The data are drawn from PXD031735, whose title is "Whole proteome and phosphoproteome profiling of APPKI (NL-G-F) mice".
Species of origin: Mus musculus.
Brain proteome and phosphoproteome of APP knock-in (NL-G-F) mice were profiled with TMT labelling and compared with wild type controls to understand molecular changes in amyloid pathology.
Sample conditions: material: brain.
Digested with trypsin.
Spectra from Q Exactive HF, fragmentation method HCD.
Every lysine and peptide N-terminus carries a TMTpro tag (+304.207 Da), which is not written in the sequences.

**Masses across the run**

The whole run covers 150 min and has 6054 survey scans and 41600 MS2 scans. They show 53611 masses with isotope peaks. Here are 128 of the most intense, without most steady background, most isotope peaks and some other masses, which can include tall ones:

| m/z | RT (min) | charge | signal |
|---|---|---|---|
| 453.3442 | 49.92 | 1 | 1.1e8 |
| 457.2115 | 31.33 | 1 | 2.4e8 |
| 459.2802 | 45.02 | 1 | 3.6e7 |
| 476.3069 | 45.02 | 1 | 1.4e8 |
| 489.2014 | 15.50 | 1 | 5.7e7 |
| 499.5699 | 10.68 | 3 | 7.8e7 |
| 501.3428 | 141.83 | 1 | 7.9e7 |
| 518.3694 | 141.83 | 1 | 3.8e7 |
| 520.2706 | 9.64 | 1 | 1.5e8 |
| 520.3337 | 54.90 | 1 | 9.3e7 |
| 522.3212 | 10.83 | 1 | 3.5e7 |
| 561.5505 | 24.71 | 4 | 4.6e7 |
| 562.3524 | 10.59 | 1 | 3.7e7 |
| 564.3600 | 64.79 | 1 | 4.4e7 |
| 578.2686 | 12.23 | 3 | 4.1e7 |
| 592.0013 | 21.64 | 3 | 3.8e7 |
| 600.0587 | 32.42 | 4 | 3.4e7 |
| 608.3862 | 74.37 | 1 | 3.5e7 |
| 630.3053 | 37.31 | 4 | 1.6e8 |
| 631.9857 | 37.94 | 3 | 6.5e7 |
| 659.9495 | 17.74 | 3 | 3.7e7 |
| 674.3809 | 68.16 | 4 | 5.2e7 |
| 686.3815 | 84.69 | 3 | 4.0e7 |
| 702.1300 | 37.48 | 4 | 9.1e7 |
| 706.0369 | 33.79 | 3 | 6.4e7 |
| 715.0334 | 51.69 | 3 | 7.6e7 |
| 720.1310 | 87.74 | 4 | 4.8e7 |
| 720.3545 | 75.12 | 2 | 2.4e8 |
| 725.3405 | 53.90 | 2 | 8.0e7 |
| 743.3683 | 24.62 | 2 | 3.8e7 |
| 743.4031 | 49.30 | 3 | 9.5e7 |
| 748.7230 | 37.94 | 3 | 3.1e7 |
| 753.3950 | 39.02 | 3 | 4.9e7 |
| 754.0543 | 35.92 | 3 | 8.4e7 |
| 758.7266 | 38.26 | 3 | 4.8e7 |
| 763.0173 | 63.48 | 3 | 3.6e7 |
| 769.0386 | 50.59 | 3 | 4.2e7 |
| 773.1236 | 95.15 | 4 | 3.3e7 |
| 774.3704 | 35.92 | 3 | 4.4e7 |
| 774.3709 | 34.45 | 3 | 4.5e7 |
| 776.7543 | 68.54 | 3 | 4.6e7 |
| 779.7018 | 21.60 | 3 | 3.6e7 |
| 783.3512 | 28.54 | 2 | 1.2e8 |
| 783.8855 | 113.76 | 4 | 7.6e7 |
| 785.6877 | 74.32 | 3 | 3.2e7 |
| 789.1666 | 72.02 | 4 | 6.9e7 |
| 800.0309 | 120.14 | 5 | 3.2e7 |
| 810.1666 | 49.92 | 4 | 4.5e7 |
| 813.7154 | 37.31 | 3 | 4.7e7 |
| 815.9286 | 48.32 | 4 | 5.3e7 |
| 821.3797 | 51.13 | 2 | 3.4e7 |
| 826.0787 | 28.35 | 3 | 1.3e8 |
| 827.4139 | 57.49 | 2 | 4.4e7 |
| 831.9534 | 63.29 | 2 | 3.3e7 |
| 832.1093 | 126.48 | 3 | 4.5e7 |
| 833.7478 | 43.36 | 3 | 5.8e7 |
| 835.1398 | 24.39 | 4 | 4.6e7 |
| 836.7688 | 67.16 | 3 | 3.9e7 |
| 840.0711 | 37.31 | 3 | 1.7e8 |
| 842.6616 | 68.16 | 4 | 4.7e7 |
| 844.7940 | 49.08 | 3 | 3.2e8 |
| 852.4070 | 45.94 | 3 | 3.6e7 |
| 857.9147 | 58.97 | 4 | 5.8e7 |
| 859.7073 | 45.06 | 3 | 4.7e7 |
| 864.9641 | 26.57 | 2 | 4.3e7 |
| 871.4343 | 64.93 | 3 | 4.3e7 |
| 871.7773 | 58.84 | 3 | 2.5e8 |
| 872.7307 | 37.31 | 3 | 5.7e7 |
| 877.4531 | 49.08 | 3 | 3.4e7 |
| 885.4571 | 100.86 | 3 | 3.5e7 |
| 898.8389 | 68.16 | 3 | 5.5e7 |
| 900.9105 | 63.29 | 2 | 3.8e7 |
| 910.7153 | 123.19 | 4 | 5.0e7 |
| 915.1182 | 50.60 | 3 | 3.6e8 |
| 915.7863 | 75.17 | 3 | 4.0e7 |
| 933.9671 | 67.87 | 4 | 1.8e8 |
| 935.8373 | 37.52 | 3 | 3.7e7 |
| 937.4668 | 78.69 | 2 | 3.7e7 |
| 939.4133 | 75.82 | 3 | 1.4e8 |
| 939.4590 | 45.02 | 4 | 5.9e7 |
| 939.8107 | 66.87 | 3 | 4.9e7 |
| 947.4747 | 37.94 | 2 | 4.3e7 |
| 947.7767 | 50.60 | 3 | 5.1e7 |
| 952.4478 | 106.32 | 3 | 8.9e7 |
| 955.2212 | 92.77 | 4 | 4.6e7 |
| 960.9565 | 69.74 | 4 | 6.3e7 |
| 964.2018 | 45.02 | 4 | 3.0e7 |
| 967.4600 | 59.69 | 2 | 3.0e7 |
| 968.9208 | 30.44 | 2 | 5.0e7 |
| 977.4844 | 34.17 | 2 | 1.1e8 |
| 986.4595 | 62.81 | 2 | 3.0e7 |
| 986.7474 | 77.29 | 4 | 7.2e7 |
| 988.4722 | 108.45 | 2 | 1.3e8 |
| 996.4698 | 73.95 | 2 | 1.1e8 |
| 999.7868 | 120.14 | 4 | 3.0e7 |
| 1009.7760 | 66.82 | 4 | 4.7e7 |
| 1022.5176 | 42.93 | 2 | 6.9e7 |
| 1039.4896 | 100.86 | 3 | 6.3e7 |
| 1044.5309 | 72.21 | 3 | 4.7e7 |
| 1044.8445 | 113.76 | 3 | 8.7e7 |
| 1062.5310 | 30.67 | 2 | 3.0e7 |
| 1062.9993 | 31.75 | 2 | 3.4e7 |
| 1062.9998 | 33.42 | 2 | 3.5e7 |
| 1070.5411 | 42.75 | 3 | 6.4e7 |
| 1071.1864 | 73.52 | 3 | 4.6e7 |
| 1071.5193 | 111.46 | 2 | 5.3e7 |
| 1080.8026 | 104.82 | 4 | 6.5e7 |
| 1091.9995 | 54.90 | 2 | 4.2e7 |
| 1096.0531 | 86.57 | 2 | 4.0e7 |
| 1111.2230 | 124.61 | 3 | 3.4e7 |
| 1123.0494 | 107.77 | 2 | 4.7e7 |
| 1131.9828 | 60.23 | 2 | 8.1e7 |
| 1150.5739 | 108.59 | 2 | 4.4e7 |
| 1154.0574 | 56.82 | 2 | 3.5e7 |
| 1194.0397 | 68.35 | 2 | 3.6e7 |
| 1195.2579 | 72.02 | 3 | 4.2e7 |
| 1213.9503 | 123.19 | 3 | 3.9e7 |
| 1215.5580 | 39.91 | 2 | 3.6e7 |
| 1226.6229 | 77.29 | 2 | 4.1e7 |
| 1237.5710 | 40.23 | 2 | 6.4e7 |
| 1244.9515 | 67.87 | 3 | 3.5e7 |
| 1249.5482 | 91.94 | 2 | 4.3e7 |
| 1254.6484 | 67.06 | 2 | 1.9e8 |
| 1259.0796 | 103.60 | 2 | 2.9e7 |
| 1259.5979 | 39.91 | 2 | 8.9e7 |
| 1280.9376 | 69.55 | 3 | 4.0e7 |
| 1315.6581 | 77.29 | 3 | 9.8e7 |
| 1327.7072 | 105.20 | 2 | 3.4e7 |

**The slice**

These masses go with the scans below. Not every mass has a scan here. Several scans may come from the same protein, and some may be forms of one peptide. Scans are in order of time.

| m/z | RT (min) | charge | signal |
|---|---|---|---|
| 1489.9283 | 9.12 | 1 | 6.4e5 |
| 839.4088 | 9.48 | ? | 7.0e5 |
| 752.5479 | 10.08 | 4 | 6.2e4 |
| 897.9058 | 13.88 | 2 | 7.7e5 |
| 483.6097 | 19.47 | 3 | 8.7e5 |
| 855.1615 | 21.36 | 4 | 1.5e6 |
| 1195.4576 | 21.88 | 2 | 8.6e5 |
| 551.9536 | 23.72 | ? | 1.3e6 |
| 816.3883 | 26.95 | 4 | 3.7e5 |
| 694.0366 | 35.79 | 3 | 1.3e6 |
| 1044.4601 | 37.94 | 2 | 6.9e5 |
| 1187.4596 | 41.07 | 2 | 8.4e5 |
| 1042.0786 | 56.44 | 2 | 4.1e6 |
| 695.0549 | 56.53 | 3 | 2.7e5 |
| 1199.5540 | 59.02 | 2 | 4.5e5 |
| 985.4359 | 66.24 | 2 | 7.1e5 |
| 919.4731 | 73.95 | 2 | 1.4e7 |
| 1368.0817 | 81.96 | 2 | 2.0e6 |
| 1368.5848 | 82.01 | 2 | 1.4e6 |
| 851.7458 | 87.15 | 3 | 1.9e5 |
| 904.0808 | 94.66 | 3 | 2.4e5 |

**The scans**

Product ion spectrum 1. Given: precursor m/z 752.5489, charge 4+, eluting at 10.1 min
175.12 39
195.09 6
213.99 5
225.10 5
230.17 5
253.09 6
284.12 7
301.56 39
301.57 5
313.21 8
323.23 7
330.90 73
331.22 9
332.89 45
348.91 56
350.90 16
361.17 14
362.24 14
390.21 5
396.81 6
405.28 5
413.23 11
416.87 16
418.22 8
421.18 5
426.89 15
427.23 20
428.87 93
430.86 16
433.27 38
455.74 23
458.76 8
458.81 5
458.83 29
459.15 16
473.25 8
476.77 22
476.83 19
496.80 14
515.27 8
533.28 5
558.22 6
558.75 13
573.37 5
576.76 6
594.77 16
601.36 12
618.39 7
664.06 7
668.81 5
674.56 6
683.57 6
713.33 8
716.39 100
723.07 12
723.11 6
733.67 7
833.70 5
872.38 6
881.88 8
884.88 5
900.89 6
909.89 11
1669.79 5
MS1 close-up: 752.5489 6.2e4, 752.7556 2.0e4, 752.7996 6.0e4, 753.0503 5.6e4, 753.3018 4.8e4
Proposed sequence: GAPADHGPEGS(+79.97)GGERHS(+79.97)DT(+79.97)DSDRR, probability 25%; else GAPADHGPEGSGGERHS(+79.97)DT(+79.97)DS(+79.97)DRR, probability 20%; else GAPADHGPEGS(+79.97)GGERHS(+79.97)DTDS(+79.97)DRR, probability 15%; else GAPADHGPEGS(+79.97)GGERHSDT(+79.97)DS(+79.97)DRR, probability 15%
The site of the modification is ambiguous.
Assignments (first sequence):
175.12: y1
284.12: PAD internal
313.21: y2-H2O
331.22: y2
362.24: b1
405.28: a2
418.22: b6-H2O^2
421.18: PADH internal
427.23: b6^2
433.27: b2
455.74: b7^2
515.27: y4-H2O
533.28: y4
573.37: a4
601.36: b4
716.39: b5

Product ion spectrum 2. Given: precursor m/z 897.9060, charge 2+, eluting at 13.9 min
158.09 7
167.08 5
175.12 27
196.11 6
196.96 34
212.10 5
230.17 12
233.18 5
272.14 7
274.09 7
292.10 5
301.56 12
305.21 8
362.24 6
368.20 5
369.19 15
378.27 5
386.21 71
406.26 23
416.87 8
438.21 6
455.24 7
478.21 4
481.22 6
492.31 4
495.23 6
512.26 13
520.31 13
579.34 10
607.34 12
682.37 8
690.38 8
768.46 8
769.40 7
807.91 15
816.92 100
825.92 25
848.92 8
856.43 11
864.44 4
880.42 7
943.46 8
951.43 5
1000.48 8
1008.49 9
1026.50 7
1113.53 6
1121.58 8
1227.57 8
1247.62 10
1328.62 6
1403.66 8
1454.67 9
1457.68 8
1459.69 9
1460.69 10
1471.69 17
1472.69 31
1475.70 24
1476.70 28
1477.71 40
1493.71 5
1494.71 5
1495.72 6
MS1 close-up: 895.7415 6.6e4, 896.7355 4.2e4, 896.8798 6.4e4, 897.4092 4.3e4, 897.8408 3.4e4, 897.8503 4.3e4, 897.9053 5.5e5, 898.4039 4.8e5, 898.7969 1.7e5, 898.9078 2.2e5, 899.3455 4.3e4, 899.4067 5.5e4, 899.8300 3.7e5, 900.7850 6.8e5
Proposed sequence: TNSM(+15.99)SSSGLGS(+79.97)PNR, probability 99%
Assignments:
158.09: y1-NH3
175.12: y1
272.14: y2-NH3
305.21: intact tag
368.20: y3-H2O
369.19: y3-NH3
378.27: a1
386.21: y3
406.26: b1
455.24: y4-H3PO4
492.31: a2
512.26: y5-H3PO4
520.31: b2
579.34: a3
607.34: b3
682.37: y7-H3PO4
690.38: b4-CH4SO
769.40: y8-H3PO4
848.92: parent-H3PO4^2
856.43: y9-H3PO4
864.44: b6-CH4SO
943.46: y10-H3PO4
1008.49: b8-CH4SO
1121.58: b9-CH4SO

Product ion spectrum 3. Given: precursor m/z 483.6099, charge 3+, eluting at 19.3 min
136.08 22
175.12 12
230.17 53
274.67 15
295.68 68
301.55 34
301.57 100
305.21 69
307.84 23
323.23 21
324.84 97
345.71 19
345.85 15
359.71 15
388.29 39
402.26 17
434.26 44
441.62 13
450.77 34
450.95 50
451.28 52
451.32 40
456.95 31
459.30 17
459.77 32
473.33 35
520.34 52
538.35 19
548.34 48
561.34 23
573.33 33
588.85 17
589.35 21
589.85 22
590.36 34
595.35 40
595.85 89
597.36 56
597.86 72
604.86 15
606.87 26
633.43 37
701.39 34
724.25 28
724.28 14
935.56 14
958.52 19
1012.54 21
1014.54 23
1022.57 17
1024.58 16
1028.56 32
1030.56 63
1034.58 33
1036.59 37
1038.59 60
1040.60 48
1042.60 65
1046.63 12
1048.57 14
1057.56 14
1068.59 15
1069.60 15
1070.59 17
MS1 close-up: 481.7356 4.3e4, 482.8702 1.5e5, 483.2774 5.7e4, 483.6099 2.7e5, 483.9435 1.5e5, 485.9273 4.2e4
Proposed sequence: ERAGLS(+79.97)K, probability 99%
Assignments:
295.68: b2^2
305.21: intact tag
359.71: b4^2
434.26: b1
450.77: b6-H3PO4^2
450.95: parent-H3PO4^3
451.28: parent-H3PO4^3 13C
451.32: y1
459.30: y6-H3PO4^2
520.34: y2-H3PO4
573.33: b2-NH3
590.36: b2
633.43: y3-H3PO4
701.39: b4-NH3

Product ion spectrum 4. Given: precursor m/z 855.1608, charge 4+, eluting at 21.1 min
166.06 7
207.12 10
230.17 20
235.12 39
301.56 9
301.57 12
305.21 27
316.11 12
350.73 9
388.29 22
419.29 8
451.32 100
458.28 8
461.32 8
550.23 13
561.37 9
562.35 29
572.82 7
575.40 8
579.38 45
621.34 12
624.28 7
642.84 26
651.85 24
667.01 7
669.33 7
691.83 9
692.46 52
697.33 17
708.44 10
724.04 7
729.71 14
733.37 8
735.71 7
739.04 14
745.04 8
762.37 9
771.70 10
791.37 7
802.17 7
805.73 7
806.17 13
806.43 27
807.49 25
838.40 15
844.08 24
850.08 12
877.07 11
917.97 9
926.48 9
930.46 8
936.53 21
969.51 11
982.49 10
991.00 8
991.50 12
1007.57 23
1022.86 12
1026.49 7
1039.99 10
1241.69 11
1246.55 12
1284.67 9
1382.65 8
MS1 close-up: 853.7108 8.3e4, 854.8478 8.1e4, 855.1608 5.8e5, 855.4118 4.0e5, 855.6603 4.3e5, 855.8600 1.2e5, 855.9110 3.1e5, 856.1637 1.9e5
Proposed sequence: RRT(+79.97)QSS(+79.97)GQDGRPQEEPHAEDLQK, probability 75%; else RRTQS(+79.97)S(+79.97)GQDGRPQEEPHAEDLQK, probability 15%; else RRT(+79.97)QS(+79.97)SGQDGRPQEEPHAEDLQK, probability 10%
The site of the modification is ambiguous.
Assignments (first sequence):
207.12: PH-CO internal
235.12: PH internal
305.21: intact tag
316.11: AED internal
350.73: b3-H3PO4^2
451.32: y1
458.28: b5-H3PO4^2
461.32: b1
550.23: PHAED internal
561.37: y2-H2O
562.35: y2-NH3
572.82: y7^2
579.38: y2
621.34: y8^2
691.83: b9-H3PO4^2
692.46: y3
807.49: y4
936.53: y5
969.51: y14^2
1007.57: y6
1039.99: b15-H3PO4^2
1241.69: y8
1382.65: b9-H3PO4

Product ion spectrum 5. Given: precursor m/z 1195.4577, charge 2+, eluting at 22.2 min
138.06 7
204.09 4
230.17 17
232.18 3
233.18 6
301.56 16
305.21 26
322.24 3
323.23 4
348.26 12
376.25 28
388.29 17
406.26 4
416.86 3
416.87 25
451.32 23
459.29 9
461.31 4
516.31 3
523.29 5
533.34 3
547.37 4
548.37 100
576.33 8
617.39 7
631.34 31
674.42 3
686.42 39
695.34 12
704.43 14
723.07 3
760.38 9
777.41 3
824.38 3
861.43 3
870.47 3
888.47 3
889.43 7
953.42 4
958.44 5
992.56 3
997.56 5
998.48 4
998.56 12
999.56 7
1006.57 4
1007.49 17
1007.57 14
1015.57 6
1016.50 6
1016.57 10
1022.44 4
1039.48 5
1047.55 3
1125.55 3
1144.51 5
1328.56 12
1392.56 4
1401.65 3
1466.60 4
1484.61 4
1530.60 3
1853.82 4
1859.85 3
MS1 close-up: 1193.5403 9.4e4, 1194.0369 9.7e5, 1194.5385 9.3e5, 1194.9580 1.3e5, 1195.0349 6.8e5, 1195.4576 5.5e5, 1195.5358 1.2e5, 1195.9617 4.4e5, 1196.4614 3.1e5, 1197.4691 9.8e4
Proposed sequence: AM(+15.99)GDEES(+79.97)GES(+79.97)DSS(+79.97)PK, probability 95%
Assignments:
305.21: intact tag
348.26: a1
376.25: b1
451.32: y1
459.29: b2-CH4SO
516.31: b3-CH4SO
523.29: b2
548.37: y2
617.39: y3-H3PO4
631.34: b4-CH4SO
695.34: b4
704.43: y4-H3PO4
760.38: b5-CH4SO
824.38: b5
889.43: b6-CH4SO
953.42: b6
1022.44: b7-H3PO4

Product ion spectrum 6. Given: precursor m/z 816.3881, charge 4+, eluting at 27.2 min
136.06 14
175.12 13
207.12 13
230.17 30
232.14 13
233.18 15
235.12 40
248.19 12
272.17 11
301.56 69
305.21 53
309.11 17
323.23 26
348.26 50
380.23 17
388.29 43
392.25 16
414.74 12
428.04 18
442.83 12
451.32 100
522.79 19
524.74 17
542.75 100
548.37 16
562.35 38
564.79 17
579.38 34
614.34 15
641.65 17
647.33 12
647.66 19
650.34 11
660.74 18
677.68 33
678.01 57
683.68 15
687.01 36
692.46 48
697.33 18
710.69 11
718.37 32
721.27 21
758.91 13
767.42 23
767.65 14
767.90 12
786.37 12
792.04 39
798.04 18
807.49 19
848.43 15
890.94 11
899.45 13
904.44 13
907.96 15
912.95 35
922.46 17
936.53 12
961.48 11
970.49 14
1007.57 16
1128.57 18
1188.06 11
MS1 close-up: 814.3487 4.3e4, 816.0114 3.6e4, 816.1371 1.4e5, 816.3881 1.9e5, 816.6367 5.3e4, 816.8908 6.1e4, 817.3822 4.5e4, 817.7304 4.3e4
Proposed sequence: RT(+79.97)QSS(+79.97)GQDGRPQEEPHAEDLQK via the M+1 peak, probability 65%; else RTQS(+79.97)S(+79.97)GQDGRPQEEPHAEDLQK via the M+1 peak, probability 20%; else RT(+79.97)QS(+79.97)SGQDGRPQEEPHAEDLQK via the M+1 peak, probability 5%
The site of the modification is ambiguous.
Assignments (first sequence):
305.21: intact tag
380.23: b4-H3PO4^2
451.32: y1
562.35: y2-NH3
579.38: y2
614.34: a2
692.46: y3
807.49: y4
936.53: y5
1007.57: y6

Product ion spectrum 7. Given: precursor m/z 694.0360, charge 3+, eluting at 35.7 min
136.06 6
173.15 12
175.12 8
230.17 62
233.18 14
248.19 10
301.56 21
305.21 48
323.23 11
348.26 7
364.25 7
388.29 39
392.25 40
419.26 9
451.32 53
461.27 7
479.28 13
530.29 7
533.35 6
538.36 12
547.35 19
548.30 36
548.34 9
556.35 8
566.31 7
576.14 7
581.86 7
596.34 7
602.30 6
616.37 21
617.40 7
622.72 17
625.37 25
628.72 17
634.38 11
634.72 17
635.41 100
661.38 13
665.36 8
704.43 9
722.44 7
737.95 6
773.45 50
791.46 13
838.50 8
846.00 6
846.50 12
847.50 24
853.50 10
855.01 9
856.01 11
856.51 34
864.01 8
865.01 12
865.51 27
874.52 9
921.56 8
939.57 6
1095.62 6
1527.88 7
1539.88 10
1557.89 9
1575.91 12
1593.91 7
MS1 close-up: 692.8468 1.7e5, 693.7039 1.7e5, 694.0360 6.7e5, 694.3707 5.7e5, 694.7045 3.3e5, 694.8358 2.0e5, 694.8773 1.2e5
Proposed sequence: SSS(+79.97)LKSS(+79.97)PSK, probability 45%; else SSS(+79.97)LKS(+79.97)SPSK, probability 40%; else SSSLKS(+79.97)S(+79.97)PSK, probability 15%
The site of the modification is ambiguous.
Assignments (first sequence):
305.21: intact tag
364.25: a1
392.25: b1
451.32: y1
461.27: b2-H2O
479.28: b2
538.36: y2
547.35: b5-H3PO4^2
548.30: b3-H3PO4
596.34: b5^2
617.40: y3-H2O
635.41: y3
704.43: y4-H3PO4
791.46: y5-H3PO4

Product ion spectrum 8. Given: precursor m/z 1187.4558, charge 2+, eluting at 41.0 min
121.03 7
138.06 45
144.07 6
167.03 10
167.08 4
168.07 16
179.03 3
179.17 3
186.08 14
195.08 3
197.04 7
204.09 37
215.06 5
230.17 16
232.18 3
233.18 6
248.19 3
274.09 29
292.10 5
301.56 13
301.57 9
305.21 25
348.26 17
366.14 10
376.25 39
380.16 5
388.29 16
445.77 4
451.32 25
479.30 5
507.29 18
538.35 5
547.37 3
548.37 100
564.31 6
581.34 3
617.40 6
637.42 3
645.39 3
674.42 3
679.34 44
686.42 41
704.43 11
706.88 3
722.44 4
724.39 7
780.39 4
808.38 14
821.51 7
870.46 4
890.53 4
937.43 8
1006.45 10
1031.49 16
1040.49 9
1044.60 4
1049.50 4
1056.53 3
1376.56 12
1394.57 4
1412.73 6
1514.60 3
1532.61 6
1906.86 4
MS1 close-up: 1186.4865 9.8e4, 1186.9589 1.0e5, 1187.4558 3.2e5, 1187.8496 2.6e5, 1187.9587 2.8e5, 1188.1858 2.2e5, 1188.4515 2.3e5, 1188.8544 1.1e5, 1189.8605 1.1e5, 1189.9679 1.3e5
Against scan 5, the neutral mass is about 16.00 Da lighter. The peaks in common include scan 5's b1, y1 and y2. Shifted by that mass: scan 5's b2 to 507.29, b4 to 679.34, b5 to 808.38, b6 to 937.43.
Proposed sequence: AMGDEES(+79.97)GES(+79.97)DSS(+79.97)PK, probability 75%; else AMGDEES(+79.97)GESDS(+79.97)S(+79.97)PK, probability 15%; else AMGDEESGES(+79.97)DS(+79.97)S(+79.97)PK, probability 5%
The site of the modification is ambiguous.
Assignments (first sequence):
305.21: intact tag
348.26: a1
376.25: b1
451.32: y1
479.30: a2
507.29: b2
548.37: y2
564.31: b3
617.40: y3-H3PO4
679.34: b4
704.43: y4-H3PO4
780.39: a5
808.38: b5
937.43: b6
1006.45: b7-H3PO4

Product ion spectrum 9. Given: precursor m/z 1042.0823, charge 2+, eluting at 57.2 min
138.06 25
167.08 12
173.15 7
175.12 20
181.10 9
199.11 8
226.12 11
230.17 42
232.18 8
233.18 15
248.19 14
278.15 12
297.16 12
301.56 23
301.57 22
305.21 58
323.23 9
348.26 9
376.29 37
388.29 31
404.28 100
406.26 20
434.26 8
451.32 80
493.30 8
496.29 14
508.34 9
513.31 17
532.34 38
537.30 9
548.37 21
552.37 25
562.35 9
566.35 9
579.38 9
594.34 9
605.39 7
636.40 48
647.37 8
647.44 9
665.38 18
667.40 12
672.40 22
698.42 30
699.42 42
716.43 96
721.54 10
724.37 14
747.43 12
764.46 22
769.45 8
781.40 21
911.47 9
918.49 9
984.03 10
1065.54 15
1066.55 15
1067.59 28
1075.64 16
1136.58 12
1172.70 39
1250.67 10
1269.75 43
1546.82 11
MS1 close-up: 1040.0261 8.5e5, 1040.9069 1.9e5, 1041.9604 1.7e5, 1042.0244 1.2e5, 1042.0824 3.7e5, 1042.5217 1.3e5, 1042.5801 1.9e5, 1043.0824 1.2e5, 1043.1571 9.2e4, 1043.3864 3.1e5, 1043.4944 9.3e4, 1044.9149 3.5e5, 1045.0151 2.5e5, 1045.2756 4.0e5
Proposed sequence: VQTT(+79.97)PPPTIQGQK, probability 90%; else VQT(+79.97)TPPPTIQGQK, probability 10%
The site of the modification is ambiguous.
Assignments (first sequence):
181.10: PT-H2O internal
199.11: PT internal
305.21: intact tag
376.29: a1
404.28: b1
451.32: y1
532.34: b2
537.30: PPTIQ internal
562.35: y2-NH3
579.38: y2
605.39: a3
636.40: y3
716.43: b4-H3PO4
747.43: y4-NH3
764.46: y4
911.47: b5
1075.64: y7
1172.70: y8
1269.75: y9

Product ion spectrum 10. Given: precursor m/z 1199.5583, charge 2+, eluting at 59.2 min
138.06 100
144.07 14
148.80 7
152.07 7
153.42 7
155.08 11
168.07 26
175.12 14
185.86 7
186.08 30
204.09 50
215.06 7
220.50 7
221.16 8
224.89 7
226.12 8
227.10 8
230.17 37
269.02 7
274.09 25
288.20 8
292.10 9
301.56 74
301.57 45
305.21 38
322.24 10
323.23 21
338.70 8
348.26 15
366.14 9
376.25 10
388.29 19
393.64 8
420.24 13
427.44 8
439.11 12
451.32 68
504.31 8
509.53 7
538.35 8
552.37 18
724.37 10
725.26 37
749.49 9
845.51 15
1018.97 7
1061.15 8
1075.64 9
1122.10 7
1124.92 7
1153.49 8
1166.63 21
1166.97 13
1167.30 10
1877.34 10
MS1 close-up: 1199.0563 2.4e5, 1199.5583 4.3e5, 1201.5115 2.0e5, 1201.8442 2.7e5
Proposed sequence: no peptide assigned

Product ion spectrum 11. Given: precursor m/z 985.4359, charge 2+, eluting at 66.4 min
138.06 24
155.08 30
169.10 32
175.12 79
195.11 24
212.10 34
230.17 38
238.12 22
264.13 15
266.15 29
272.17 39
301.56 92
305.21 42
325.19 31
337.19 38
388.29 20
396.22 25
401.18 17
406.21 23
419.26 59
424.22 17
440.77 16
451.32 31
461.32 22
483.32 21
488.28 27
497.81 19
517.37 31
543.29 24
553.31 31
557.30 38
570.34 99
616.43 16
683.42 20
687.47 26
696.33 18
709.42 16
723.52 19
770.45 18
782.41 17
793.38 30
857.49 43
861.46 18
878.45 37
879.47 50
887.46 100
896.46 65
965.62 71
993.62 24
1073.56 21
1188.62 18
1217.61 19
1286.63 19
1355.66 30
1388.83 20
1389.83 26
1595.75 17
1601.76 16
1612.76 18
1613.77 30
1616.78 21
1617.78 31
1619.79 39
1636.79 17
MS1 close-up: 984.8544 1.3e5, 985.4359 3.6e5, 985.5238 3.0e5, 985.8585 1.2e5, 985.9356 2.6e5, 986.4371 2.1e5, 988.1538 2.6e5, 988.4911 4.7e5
Proposed sequence: NS(+79.97)S(+79.97)GSSESSLPNLAR, probability 85%; else NS(+79.97)SGS(+79.97)SESSLPNLAR, probability 10%
The site of the modification is ambiguous.
Assignments (first sequence):
175.12: y1
305.21: intact tag
325.19: LPN internal
396.22: PNLA internal
419.26: b1
488.28: b2-H3PO4
553.31: y5-NH3
570.34: y5
683.42: y6
770.45: y7
857.49: y8
1073.56: y10
1217.61: y12
1286.63: y13-H3PO4

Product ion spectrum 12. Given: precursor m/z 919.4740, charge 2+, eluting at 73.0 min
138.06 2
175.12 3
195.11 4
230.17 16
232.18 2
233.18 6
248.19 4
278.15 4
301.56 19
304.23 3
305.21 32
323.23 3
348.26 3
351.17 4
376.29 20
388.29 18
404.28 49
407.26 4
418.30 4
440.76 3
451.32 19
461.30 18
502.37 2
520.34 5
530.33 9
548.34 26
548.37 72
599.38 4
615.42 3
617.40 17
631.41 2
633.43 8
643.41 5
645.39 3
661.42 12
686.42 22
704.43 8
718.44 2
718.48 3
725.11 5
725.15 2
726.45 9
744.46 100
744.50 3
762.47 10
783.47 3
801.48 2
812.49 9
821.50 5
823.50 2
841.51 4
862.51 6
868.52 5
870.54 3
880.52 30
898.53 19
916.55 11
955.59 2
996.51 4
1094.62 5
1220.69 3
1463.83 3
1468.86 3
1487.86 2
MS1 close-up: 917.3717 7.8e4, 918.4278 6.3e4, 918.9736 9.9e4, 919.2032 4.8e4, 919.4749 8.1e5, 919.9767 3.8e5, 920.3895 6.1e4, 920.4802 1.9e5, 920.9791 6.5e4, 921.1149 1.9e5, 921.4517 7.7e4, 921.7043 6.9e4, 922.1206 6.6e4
Proposed sequence: VGSLT(+79.97)PPSS(+79.97)PK, probability 95%
Assignments:
195.11: PP internal
305.21: intact tag
376.29: a1
404.28: b1
451.32: y1
461.30: b2
520.34: a3
530.33: b3-H2O
548.34: b3
548.37: y2
617.40: y3-H3PO4
633.43: a4
643.41: b4-H2O
661.42: b4
704.43: y4-H3PO4
744.46: b5-H3PO4
801.48: y5-H3PO4
841.51: b6-H3PO4
898.53: y6-H3PO4
996.51: y6

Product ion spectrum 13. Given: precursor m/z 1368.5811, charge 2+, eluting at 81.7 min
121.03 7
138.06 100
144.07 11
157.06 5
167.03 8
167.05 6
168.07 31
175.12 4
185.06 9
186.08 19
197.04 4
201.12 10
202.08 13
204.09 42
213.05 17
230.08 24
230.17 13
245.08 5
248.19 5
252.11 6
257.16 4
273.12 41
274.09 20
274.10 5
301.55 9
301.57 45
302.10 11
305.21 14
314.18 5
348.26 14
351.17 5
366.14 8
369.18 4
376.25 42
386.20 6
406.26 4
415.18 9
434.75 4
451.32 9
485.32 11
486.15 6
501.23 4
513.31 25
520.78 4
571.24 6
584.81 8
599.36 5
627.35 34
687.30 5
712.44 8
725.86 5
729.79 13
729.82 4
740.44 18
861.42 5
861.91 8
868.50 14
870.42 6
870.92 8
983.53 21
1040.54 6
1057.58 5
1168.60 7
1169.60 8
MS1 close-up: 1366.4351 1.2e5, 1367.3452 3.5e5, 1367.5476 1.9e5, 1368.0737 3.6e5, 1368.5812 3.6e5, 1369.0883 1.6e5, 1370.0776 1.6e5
Proposed sequence: AHNLQDGQLS(+79.97)DTGDLGEDIAS(+79.97)N via the M+2 peak, probability 60%; else AHNLQDGQLSDT(+79.97)GDLGEDIAS(+79.97)N via the M+2 peak, probability 30%
The site of the modification is ambiguous.
Assignments (first sequence):
202.08: y2-H3PO4
273.12: y3-H3PO4
274.10: DTG internal
302.10: GED internal
305.21: intact tag
348.26: a1
376.25: b1
386.20: y4-H3PO4
415.18: DLGE internal
485.32: a2
501.23: y5-H3PO4
513.31: b2
599.36: a3
627.35: b3
687.30: y7-H3PO4
712.44: a4
740.44: b4
868.50: b5
983.53: b6
1040.54: b7
1168.60: b8
1169.60: b8 13C

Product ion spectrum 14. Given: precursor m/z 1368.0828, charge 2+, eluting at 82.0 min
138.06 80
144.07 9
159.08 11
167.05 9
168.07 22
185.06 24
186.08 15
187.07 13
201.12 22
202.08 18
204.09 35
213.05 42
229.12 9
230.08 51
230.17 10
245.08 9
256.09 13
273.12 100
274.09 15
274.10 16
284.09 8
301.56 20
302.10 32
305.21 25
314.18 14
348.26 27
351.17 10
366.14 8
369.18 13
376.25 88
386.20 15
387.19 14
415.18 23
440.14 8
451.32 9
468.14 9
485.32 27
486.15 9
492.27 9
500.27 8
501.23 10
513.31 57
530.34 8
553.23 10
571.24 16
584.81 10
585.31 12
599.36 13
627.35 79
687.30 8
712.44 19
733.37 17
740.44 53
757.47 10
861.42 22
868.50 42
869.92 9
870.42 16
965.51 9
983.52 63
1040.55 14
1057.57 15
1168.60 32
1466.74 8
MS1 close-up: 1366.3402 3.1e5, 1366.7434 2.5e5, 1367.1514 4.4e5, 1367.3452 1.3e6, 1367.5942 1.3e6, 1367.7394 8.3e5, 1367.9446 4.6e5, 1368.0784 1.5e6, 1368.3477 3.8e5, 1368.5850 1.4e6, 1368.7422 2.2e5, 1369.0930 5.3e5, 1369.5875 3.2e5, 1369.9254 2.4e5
Proposed sequence: AHNLQDGQLS(+79.97)DTGDLGEDIAS(+79.97)N via the M+1 peak, probability 90%; else AHNLQDGQLSDT(+79.97)GDLGEDIAS(+79.97)N via the M+1 peak, probability 5%
The site of the modification is ambiguous.
Assignments (first sequence):
159.08: TG internal
187.07: GE internal
201.12: DL-CO internal
202.08: y2-H3PO4
229.12: DL internal
245.08: ED internal
256.09: DTG-H2O internal
273.12: y3-H3PO4
274.10: DTG internal
284.09: GED-H2O internal
302.10: GED internal
305.21: intact tag
348.26: a1
376.25: b1
386.20: y4-H3PO4
387.19: TGDL internal
415.18: DLGE internal
485.32: a2
501.23: y5-H3PO4
513.31: b2
599.36: a3
627.35: b3
687.30: y7-H3PO4
712.44: a4
733.37: b11-H3PO4^2
740.44: b4
868.50: b5
869.92: b14-H3PO4^2
870.42: b14-H3PO4^2 13C
965.51: b6-H2O
983.52: b6
1040.55: b7
1168.60: b8

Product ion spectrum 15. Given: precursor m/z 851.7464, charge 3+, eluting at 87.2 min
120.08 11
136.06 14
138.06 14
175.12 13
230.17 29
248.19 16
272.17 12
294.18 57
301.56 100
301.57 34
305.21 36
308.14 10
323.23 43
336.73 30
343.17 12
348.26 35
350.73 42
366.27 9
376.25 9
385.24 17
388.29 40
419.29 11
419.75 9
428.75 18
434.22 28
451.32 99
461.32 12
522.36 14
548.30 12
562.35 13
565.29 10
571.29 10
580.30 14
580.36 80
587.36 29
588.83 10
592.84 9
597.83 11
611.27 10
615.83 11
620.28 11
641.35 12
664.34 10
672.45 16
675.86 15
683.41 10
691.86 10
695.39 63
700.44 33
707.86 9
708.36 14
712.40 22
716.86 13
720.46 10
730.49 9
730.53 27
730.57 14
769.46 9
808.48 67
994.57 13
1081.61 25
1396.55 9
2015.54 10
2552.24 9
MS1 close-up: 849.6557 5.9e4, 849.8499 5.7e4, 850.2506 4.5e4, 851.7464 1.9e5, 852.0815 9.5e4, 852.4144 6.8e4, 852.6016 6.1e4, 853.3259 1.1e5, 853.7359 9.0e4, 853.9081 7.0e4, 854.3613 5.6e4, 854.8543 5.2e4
Proposed sequence: RGS(+79.97)IS(+79.97)SM(+15.99)SSVSSVLDEK, probability 85%; else RGS(+79.97)ISSM(+15.99)S(+79.97)SVSSVLDEK, probability 5%; else RGS(+79.97)ISSM(+15.99)SS(+79.97)VSSVLDEK, probability 5%
The site of the modification is ambiguous.
Assignments (first sequence):
294.18: b3-H3PO4^2
305.21: intact tag
343.17: b3^2
350.73: b4-H3PO4^2
434.22: b5-H3PO4^2
451.32: y1
461.32: b1
562.35: y2-H2O
580.36: y2
587.36: b3-H3PO4
695.39: y3
700.44: b4-H3PO4
808.48: y4
994.57: y6
1081.61: y7

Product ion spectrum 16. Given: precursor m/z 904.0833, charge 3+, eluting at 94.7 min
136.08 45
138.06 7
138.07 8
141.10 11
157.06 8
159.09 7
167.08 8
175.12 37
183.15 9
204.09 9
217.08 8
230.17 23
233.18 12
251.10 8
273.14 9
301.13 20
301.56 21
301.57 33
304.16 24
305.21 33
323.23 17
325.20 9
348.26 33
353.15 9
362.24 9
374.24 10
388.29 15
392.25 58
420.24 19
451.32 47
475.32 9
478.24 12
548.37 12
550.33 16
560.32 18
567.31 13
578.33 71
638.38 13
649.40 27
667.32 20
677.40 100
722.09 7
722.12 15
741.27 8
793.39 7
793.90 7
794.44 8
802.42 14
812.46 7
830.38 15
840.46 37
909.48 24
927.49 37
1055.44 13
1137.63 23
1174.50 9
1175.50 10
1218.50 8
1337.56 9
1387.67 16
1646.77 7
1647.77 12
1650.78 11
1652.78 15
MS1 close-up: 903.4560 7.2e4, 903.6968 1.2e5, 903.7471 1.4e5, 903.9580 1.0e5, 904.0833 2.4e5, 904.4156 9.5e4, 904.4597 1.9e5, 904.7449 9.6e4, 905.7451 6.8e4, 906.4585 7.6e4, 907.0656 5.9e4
Proposed sequence: SWVYSPLHYS(+79.97)ARPASDGESDT via the M+1 peak, probability 40%; else SWVYSPLHYSARPAS(+79.97)DGESDT via the M+1 peak, probability 40%; else SWVYSPLHYSARPASDGES(+79.97)DT via the M+1 peak, probability 5%
The site of the modification is ambiguous.
Assignments (first sequence):
136.08: Imm-Y
159.09: Imm-W
217.08: y2-H2O
251.10: YS internal
273.14: HY-CO internal
301.13: HY internal
305.21: intact tag
392.25: b1
550.33: a2
560.32: b2-H2O
578.33: b2
649.40: a3
677.40: b3
812.46: a4
840.46: b4
909.48: b5-H2O
927.49: b5
1137.63: b7
1174.50: y12-H3PO4
1175.50: y12-H3PO4 13C
1337.56: y13-H3PO4

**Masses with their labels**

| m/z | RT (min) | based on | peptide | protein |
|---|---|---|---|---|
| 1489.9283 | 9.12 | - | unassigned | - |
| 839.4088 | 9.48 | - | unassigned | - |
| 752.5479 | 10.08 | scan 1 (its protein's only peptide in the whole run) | GAPADHGPEGS(+79.97)GGERHS(+79.97)DT(+79.97)DSDRR (only a guess) | Sec62, if the peptide is right (rests on one peptide) |
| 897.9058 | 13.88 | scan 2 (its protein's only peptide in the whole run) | TNSM(+15.99)SSSGLGS(+79.97)PNR | Cnot2 (rests on one peptide) |
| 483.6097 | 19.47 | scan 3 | ERAGLS(+79.97)K | Tomm20 |
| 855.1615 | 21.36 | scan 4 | RRT(+79.97)QSS(+79.97)GQDGRPQEEPHAEDLQK (site uncertain) | Pip5k1c |
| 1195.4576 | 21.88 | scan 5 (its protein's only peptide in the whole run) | AM(+15.99)GDEES(+79.97)GES(+79.97)DSS(+79.97)PK | Dlgap2 (rests on one peptide) |
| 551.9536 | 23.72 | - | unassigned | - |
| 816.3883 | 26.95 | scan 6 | RT(+79.97)QSS(+79.97)GQDGRPQEEPHAEDLQK via the M+1 peak (site uncertain) | Pip5k1c |
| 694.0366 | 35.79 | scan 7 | SSS(+79.97)LKSS(+79.97)PSK (site uncertain) | Pip5k1c |
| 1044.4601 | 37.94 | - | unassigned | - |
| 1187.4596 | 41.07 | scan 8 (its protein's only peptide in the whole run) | AMGDEES(+79.97)GES(+79.97)DSS(+79.97)PK (site uncertain) | Dlgap2 (rests on one peptide) |
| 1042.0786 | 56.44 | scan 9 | VQTT(+79.97)PPPTIQGQK (site uncertain) | Aak1 |
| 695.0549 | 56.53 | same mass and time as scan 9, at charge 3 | VQTT(+79.97)PPPTIQGQK (site uncertain) | Aak1 |
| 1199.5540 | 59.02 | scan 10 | unassigned | - |
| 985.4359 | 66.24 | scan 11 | NS(+79.97)S(+79.97)GSSESSLPNLAR (site uncertain) | Aak1 |
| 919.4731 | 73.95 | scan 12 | VGSLT(+79.97)PPSS(+79.97)PK | Aak1 |
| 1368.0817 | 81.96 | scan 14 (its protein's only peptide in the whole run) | AHNLQDGQLS(+79.97)DTGDLGEDIAS(+79.97)N via the M+1 peak (site uncertain) | Kif21a (rests on one peptide) |
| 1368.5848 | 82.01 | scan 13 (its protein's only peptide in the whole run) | AHNLQDGQLS(+79.97)DTGDLGEDIAS(+79.97)N via the M+2 peak (site uncertain) | Kif21a (rests on one peptide) |
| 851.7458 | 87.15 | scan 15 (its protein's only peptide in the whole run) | RGS(+79.97)IS(+79.97)SM(+15.99)SSVSSVLDEK (site uncertain) | Rbsn (rests on one peptide) |
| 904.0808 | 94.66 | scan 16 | SWVYSPLHYS(+79.97)ARPASDGESDT via the M+1 peak (site uncertain) | Pip5k1c |

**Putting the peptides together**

- Scans 4, 6, 7 and 16: 4 peptides of Phosphatidylinositol 4-phosphate 5-kinase type-1 gamma (Pip5k1c, O70161). These scans cover residues 447-456, 550-572 and 641-661 of its 661 residues.
- Scans 9, 11 and 12: 3 peptides of AP2-associated protein kinase 1 (Aak1, Q3UHJ0). These scans cover residues 601-624 and 934-948 of its 959 residues.